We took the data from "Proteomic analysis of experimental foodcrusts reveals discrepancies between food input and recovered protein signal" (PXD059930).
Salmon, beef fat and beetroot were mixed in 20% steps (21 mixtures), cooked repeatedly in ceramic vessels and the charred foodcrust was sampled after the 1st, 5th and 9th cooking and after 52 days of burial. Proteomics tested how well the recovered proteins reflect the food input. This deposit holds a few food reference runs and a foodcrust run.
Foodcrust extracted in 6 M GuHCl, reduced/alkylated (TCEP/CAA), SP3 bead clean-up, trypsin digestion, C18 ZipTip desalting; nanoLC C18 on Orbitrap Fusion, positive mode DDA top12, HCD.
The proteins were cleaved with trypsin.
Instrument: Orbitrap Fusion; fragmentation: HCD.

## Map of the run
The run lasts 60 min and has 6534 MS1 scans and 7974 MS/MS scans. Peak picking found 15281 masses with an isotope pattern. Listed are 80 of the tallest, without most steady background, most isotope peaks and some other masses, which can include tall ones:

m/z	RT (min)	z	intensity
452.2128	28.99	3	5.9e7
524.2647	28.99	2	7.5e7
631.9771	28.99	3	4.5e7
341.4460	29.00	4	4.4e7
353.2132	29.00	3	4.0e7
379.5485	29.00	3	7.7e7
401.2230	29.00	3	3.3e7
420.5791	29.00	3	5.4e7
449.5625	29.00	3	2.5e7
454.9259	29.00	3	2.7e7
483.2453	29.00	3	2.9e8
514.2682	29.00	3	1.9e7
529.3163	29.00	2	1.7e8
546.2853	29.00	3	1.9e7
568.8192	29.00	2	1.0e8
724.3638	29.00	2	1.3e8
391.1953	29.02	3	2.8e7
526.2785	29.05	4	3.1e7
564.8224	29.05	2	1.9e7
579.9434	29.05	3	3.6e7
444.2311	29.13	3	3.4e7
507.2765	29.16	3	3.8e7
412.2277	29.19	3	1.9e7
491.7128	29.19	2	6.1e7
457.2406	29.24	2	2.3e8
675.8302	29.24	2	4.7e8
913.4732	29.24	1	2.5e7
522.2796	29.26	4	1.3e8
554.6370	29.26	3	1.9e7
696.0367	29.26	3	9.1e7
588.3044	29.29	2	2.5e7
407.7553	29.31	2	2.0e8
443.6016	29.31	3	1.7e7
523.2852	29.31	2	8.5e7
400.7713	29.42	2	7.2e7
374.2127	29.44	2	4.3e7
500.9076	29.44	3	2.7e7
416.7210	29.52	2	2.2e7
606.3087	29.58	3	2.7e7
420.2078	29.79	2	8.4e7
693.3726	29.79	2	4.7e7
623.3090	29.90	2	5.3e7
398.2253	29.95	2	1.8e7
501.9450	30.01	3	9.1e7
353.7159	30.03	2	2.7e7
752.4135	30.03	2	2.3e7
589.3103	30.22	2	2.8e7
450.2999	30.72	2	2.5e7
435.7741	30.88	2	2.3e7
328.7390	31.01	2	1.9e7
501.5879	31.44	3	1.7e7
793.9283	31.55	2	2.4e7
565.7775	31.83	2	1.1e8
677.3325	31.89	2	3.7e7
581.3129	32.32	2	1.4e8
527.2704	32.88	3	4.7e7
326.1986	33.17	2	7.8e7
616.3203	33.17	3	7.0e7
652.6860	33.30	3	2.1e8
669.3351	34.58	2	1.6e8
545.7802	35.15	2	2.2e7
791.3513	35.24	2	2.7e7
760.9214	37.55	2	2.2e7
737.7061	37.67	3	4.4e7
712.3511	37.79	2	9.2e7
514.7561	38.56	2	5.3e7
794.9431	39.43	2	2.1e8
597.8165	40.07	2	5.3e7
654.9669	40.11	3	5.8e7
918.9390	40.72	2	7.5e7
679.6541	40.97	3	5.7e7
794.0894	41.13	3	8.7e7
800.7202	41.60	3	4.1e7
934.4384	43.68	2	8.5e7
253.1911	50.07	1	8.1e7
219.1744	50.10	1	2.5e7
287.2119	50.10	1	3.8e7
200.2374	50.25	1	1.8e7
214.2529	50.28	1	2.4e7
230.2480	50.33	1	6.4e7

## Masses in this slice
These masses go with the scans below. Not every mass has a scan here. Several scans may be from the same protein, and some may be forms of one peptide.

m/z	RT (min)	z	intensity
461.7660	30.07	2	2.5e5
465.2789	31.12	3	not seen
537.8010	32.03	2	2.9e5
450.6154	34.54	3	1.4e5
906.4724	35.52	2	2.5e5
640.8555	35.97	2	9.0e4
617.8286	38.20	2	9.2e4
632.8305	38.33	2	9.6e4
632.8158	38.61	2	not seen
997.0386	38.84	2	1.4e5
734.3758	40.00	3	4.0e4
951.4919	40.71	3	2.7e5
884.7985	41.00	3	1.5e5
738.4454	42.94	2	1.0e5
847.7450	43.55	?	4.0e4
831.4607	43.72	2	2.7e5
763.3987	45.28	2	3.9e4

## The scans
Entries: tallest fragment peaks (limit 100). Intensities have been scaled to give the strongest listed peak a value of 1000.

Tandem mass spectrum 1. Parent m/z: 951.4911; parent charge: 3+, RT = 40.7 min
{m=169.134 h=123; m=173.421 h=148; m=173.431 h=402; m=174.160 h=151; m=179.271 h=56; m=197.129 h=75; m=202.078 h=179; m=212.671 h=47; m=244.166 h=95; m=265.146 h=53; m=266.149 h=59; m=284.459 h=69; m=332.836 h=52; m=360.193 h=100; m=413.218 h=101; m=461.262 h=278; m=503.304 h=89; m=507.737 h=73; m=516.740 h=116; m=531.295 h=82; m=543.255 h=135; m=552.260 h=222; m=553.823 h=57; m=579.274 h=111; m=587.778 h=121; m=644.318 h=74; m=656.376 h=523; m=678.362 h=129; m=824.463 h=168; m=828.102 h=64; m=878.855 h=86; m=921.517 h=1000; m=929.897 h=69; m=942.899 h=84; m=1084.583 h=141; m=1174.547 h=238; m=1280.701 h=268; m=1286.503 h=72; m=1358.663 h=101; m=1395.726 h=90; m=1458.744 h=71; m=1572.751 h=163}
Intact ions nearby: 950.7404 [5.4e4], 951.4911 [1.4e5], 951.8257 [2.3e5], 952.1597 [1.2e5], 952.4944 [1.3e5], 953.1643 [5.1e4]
Interpretation: AGFGKPSDASNAALAVDPVYPPAPPAFPK
Confidence: probable
From: Titin isoform X1 (ttn.2, A0A1S3PNJ9, Salmo salar)
Assignments:
int. PV-CO 169.134
int. PV 197.129
y2 244.166
int. PPA 266.149
int. PVY 360.193
int. PPAF 413.218
y9^2+ 461.262
b11-H2O^2+ 507.737
b11^2+ 516.740
int. PPAPPA 531.295
b12-H2O^2+ 543.255
b12^2+ 552.260
b13^2+ 587.778
b14^2+ 644.318
y6 656.376
y8 824.463
y9 921.517
y10 1084.583
b13 1174.547
y12 1280.701
b15 1358.663
y13 1395.726
b17 1572.751

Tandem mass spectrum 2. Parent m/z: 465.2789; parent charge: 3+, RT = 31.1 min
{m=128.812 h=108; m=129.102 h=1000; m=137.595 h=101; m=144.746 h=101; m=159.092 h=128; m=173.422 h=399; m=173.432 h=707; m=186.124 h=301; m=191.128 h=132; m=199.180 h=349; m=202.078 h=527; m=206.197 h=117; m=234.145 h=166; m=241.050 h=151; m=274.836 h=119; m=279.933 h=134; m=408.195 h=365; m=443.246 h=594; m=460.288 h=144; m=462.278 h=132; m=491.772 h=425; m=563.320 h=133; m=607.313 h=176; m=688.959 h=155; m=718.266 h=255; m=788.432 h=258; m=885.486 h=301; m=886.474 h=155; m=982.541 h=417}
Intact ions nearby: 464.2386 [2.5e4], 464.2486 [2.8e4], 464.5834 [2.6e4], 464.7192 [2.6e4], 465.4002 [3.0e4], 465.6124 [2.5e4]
Interpretation: ILGKPPPTAVWSK
Confidence: probable
From: Titin isoform X1 (ttn.2, A0A1S3PNJ9, Salmo salar)
Assignments:
y1-H2O 129.102
imm W 159.092
a2 199.180
y2 234.145
y8^2+ 443.246
y9^2+ 491.772
int. PPPTAV 563.320
y7 788.432
y8 885.486
y9 982.541

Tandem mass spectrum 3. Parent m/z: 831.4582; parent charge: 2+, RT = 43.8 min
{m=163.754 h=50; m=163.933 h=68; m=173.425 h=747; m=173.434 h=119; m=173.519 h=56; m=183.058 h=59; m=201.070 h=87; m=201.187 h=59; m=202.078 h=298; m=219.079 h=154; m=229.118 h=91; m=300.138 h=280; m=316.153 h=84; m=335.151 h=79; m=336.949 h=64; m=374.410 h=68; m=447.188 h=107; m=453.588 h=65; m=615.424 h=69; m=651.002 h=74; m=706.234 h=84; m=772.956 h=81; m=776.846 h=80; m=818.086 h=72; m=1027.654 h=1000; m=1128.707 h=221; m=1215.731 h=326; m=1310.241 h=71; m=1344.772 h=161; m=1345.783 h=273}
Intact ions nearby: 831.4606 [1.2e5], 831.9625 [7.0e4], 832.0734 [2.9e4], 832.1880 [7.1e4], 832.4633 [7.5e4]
Interpretation: MSVESTPTLTTLLIR
Confidence: probable
From: Titin isoform X1 (ttn.2, A0A1S3PNJ9, Salmo salar)
Assignments:
b2-H2O 201.070
b2 219.079
int. VE 229.118
b3-H2O 300.138
int. SVE 316.153
b4 447.188
y5 615.424
y9 1027.654
y10 1128.707
y11 1215.731
y12 1344.772

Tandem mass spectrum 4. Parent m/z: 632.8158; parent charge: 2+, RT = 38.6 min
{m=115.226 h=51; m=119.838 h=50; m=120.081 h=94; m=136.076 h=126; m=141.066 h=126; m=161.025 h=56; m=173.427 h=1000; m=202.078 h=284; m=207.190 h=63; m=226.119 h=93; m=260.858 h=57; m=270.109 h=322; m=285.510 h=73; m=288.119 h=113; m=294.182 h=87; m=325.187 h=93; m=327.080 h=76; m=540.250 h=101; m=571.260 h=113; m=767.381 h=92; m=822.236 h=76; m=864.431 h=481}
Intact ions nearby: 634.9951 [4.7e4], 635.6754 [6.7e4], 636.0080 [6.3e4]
Interpretation: ASELPGAVMDFK
Confidence: probable
From: Titin isoform X1 (ttn.2, A0A1S3PNJ9, Salmo salar)
Assignments:
imm F 120.081
b2-H2O 141.066
int. PGA 226.119
b3-H2O 270.109
b3 288.119
y2 294.182
int. PGAV 325.187
y4 540.250
int. PGAVMD 571.260
y7 767.381
y8 864.431

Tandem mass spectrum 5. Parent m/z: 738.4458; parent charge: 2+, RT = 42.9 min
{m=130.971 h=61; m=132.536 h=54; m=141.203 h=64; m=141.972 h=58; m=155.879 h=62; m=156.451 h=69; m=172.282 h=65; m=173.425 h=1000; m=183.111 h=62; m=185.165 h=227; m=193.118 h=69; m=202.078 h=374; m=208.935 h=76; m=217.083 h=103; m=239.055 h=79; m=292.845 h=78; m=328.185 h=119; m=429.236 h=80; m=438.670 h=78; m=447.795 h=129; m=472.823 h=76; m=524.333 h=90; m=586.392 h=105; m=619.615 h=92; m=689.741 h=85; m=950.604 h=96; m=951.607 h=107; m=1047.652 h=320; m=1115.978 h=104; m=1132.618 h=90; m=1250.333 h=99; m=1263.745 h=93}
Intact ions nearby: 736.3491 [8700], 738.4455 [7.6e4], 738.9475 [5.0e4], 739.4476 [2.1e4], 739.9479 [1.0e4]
Interpretation: VLDTPGPPLNLIVK
Confidence: probable
From: Titin isoform X1 (ttn.2, A0A1S3PNJ9, Salmo salar)
Assignments:
a2 185.165
b3 328.185
b4 429.236
y10^2+ 524.333
y5 586.392
y9 950.604
y9 isotope 951.607
y10 1047.652
y12 1263.745

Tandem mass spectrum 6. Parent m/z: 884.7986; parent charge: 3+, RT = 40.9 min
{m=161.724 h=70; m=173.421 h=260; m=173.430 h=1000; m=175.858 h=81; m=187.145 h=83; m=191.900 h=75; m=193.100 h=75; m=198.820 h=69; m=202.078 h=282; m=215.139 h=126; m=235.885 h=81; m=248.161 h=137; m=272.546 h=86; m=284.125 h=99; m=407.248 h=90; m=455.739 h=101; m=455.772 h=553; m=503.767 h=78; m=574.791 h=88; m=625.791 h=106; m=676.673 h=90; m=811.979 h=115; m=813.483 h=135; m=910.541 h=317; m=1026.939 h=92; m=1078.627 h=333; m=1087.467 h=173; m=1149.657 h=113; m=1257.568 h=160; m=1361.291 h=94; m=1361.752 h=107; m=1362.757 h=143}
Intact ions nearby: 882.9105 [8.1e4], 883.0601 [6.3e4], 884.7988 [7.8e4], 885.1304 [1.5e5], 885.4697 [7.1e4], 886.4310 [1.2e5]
Interpretation: SDPVVAQHPFNVPDAPAPPEIVSIR
Confidence: possible
From: Titin isoform X1 (ttn.2, A0A1S3PNJ9, Salmo salar), if the peptide is right
Assignments:
int. PDA 284.125
y7^2+ 407.248
y8^2+ 455.772
y7 813.483
y8 910.541
y10 1078.627
y11 1149.657
y13 1361.752
y13 isotope 1362.757

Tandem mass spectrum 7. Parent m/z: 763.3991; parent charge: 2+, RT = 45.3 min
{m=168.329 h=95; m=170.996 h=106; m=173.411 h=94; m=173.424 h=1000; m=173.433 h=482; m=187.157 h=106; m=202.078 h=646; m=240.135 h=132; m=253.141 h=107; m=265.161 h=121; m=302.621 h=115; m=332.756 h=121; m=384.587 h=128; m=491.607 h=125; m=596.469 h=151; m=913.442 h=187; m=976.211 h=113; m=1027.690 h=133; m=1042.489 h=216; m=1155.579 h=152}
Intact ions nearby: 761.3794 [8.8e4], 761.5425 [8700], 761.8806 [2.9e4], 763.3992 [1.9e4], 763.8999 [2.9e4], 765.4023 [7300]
Interpretation: VTGLIEGLEYEFR
Confidence: probable
From: Titin isoform X1 (ttn.2, A0A1S3PNJ9, Salmo salar)
Assignments:
b3-H2O 240.135
y7 913.442
y8 1042.489
y9 1155.579

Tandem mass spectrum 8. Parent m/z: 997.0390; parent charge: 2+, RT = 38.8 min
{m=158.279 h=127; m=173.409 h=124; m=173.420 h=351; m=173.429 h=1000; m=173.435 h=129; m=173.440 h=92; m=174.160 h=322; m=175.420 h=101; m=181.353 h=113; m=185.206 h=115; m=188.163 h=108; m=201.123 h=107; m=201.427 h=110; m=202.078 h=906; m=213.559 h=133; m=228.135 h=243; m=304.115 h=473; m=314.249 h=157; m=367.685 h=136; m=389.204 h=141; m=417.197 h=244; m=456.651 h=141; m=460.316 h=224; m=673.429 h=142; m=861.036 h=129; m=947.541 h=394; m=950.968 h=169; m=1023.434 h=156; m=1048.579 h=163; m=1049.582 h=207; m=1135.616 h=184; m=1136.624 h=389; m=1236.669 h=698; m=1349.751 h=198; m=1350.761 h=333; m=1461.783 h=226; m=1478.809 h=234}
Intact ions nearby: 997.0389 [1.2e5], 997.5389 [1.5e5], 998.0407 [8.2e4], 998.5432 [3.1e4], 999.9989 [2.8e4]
Interpretation: TSDIVQITSTPTTSTLSIK
Confidence: probable
From: Titin isoform X1 (ttn.2, A0A1S3PNJ9, Salmo salar)
Assignments:
b3 304.115
a4 389.204
b4 417.197
y4 460.316
y9 947.541
y10 1048.579
y10 isotope 1049.582
y11 1135.616
y12 1236.669
y13 1349.751

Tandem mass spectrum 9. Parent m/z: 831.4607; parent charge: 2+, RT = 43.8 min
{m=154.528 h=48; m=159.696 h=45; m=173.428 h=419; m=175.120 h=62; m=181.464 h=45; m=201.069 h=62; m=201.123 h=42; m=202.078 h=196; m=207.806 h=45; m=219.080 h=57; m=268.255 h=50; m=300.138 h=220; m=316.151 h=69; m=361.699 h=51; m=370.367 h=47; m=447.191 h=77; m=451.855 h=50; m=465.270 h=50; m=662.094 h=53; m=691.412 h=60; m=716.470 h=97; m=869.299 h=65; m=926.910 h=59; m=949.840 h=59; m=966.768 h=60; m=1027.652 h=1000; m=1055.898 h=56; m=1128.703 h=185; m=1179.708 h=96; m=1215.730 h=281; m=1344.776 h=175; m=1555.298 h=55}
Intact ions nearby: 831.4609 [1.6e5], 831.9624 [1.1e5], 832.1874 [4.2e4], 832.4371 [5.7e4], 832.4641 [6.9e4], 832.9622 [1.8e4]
Same precursor as scan 3 and at about the same time. The peaks in common include scan 3's b2, b4, y9, y10, y11 and y12.
Interpretation: MSVESTPTLTTLLIR
Confidence: confident
From: Titin isoform X1 (ttn.2, A0A1S3PNJ9, Salmo salar)
Assignments:
y1 175.120
b2-H2O 201.069
b2 219.080
b3-H2O 300.138
int. SVE 316.151
b4 447.191
y6 716.470
y9 1027.652
y10 1128.703
y11 1215.730
y12 1344.776

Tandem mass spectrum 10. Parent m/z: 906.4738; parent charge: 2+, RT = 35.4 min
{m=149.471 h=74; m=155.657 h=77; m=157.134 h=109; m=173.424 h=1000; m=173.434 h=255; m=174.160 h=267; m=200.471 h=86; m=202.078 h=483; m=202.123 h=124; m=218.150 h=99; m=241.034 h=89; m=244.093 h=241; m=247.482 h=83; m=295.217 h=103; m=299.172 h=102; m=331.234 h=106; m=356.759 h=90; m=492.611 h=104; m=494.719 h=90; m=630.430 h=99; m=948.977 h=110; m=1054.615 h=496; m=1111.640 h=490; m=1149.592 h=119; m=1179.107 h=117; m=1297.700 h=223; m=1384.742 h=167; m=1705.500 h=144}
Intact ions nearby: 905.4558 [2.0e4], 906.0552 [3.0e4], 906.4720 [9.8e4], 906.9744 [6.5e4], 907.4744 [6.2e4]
Interpretation: AINESGEGPPSELTVIAK
Confidence: probable
From: Titin isoform X1 (ttn.2, A0A1S3PNJ9, Salmo salar)
Assignments:
a2 157.134
y2 218.150
int. GEG 244.093
b3 299.172
y3 331.234
y10 1054.615
y11 1111.640
y13 1297.700
y14 1384.742

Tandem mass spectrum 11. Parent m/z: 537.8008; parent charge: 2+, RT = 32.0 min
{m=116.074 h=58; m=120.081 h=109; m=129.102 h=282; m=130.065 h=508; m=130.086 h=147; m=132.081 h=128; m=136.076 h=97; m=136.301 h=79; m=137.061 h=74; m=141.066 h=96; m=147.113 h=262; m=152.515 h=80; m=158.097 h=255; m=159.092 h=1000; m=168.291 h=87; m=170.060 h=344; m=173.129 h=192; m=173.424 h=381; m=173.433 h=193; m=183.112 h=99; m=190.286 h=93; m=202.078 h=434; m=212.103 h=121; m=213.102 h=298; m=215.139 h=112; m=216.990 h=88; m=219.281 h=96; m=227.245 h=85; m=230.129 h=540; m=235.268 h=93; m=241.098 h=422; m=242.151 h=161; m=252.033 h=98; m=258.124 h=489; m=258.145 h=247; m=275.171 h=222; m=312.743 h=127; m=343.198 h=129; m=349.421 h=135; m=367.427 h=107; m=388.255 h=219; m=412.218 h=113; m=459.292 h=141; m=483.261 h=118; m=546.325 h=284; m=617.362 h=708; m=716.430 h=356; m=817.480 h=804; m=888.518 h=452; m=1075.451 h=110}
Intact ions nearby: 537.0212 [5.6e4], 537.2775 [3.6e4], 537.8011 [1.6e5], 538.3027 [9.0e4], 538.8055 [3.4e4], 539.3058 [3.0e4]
Interpretation: WATVASAIQK
Confidence: confident
From: Titin isoform X1 (ttn.2, A0A1S3PNJ9, Salmo salar)
Assignments:
y1-H2O 129.102
y1-NH3 130.086
y1 147.113
imm W 159.092
a2 230.129
int. IQ 242.151
b2 258.124
y2-NH3 258.145
y2 275.171
int. ATVA 343.198
y3 388.255
y4 459.292
y5 546.325
y6 617.362
y7 716.430
y8 817.480
y9 888.518

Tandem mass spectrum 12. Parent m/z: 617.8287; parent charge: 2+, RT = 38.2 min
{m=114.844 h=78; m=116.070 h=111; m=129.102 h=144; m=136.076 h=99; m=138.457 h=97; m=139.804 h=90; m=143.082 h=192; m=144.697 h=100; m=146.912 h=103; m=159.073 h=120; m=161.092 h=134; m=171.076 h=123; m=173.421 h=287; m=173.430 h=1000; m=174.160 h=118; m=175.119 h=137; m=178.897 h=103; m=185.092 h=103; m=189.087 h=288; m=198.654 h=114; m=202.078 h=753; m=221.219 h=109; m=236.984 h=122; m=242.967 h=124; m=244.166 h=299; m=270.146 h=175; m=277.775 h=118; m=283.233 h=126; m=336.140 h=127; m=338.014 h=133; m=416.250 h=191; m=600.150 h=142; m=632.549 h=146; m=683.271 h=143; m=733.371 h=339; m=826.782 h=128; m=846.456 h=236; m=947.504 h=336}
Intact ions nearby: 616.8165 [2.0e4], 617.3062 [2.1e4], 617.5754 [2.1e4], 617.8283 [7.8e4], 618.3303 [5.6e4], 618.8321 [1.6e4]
Interpretation: STVTLMWTAPK
Confidence: confident
From: Titin isoform X1 (ttn.2, A0A1S3PNJ9, Salmo salar)
Assignments:
y1-H2O 129.102
a2 161.092
b2-H2O 171.076
b2 189.087
y2 244.166
b3-H2O 270.146
y4 416.250
y6 733.371
y7 846.456
y8 947.504

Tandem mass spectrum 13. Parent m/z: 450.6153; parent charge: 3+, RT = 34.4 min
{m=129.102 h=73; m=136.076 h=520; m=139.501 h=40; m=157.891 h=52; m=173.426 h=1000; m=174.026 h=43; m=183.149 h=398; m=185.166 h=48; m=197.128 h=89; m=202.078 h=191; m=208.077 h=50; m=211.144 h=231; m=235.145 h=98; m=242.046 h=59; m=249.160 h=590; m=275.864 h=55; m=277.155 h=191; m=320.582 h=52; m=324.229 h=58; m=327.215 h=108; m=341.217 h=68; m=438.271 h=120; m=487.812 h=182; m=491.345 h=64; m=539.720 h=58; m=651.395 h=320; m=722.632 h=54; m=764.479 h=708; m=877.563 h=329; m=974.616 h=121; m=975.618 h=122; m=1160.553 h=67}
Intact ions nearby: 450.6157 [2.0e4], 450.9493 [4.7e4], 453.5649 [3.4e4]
Interpretation: LYVPLIGRPPPK
Confidence: confident
From: Titin isoform X1 (ttn.2, A0A1S3PNJ9, Salmo salar)
Assignments:
y1-H2O 129.102
imm Y 136.076
int. PL-CO 183.149
int. VP 197.128
int. PL 211.144
a2 249.160
b2 277.155
int. PLI 324.229
int. IGR 327.215
y3 341.217
y4 438.271
y9^2+ 487.812
y6 651.395
y7 764.479
y8 877.563
y9 974.616
y9 isotope 975.618

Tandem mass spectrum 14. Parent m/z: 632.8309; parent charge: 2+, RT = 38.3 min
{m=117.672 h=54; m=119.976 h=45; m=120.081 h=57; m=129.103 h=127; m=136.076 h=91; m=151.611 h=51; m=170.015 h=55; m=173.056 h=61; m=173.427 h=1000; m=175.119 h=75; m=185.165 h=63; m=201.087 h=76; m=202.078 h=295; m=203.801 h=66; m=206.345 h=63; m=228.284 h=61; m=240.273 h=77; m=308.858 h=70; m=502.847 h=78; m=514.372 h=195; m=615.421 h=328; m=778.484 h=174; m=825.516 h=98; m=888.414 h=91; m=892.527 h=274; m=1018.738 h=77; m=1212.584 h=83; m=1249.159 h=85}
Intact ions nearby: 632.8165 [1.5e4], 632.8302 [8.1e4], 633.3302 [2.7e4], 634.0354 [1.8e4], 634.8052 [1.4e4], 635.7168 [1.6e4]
Interpretation: GDAENYTILLR
Confidence: confident
From: Titin isoform X1 (ttn.2, A0A1S3PNJ9, Salmo salar)
Assignments:
imm Y 136.076
b2 173.056
y1 175.119
y4 514.372
y5 615.421
y6 778.484
y7 892.527

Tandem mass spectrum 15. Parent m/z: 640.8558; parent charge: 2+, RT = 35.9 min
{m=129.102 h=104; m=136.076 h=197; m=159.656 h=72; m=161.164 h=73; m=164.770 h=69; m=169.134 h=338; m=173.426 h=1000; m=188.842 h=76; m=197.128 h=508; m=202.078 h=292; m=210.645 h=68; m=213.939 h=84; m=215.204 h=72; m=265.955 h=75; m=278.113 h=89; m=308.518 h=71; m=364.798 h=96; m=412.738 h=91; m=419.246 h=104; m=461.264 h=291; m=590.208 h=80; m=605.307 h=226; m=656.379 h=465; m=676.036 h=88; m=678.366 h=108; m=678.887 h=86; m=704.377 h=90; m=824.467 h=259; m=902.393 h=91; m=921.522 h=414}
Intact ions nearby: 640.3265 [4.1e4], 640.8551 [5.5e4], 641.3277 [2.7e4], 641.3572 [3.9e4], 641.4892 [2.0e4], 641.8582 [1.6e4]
Relative to scan 1, the neutral mass is about 1571.75 Da lighter. Recurring here: scan 1's y6, y8, y9 and y9^2+.
Interpretation: PVYPPAPPAFPK
Confidence: probable
From: Titin isoform X1 (ttn.2, A0A1S3PNJ9, Salmo salar)
Assignments:
y1-H2O 129.102
imm Y 136.076
a2 169.134
b2 197.128
y8^2+ 412.738
y9^2+ 461.264
y6 656.379
b7-H2O 704.377
y8 824.467
y9 921.522

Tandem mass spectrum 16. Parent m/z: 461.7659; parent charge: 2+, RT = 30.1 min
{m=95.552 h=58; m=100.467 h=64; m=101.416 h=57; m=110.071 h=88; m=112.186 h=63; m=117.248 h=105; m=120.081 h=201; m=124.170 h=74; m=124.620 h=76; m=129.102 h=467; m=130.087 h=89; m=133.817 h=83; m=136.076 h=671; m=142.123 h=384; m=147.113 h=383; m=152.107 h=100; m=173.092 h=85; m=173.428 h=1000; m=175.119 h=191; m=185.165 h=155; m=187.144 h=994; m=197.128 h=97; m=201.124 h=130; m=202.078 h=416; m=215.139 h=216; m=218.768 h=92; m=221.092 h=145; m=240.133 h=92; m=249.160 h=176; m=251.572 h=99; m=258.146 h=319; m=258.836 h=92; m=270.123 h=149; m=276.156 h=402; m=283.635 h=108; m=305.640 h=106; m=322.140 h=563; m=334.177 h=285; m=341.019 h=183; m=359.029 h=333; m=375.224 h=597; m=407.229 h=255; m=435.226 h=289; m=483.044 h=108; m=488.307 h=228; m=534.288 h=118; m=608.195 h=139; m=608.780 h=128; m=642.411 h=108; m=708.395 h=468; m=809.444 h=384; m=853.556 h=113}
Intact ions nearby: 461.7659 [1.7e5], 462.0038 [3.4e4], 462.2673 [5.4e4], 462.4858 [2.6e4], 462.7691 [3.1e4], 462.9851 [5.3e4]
Interpretation: LTGYLVEK
Confidence: confident
From: Titin isoform X1 (ttn.2, A0A1S3PNJ9, Salmo salar)
Assignments:
y1-H2O 129.102
y1-NH3 130.087
imm Y 136.076
y1 147.113
a2 187.144
b2-H2O 197.128
b2 215.139
int. GY 221.092
y2-H2O 258.146
y2 276.156
int. TGY 322.140
int. GYL 334.177
y3 375.224
a4 407.229
b4 435.226
y4 488.307
y6 708.395
y7 809.444

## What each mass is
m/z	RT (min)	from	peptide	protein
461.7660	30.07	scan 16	LTGYLVEK	ttn.2
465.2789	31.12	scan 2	ILGKPPPTAVWSK	ttn.2
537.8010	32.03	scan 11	WATVASAIQK	ttn.2
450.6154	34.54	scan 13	LYVPLIGRPPPK	ttn.2
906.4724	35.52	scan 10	AINESGEGPPSELTVIAK	ttn.2
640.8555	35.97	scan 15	PVYPPAPPAFPK	ttn.2
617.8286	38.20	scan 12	STVTLMWTAPK	ttn.2
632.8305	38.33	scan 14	GDAENYTILLR	ttn.2
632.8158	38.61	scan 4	ASELPGAVMDFK	ttn.2
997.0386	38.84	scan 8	TSDIVQITSTPTTSTLSIK	ttn.2
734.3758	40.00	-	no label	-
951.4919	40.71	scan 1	AGFGKPSDASNAALAVDPVYPPAPPAFPK	ttn.2
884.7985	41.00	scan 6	SDPVVAQHPFNVPDAPAPPEIVSIR (uncertain)	ttn.2, if the peptide is right
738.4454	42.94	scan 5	VLDTPGPPLNLIVK	ttn.2
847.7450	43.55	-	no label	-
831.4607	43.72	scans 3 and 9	MSVESTPTLTTLLIR	ttn.2
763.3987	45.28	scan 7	VTGLIEGLEYEFR	ttn.2

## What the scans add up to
- Scans 1, 2, 3, 4, 5, 7, 8, 9, 10, 11, 12, 13, 14, 15 and 16: 14 peptides of Titin isoform X1 (ttn.2, A0A1S3PNJ9, Salmo salar). These scans cover residues 18013-18041, 18158-18169, 18228-18241, 18325-18336, 18402-18419, 18474-18488, 18493-18503, 18568-18577, 18682-18694, 18733-18743, 18750-18757, 18848-18860 and 18867-18885 of its 31676 residues. Scan 6 may belong here too.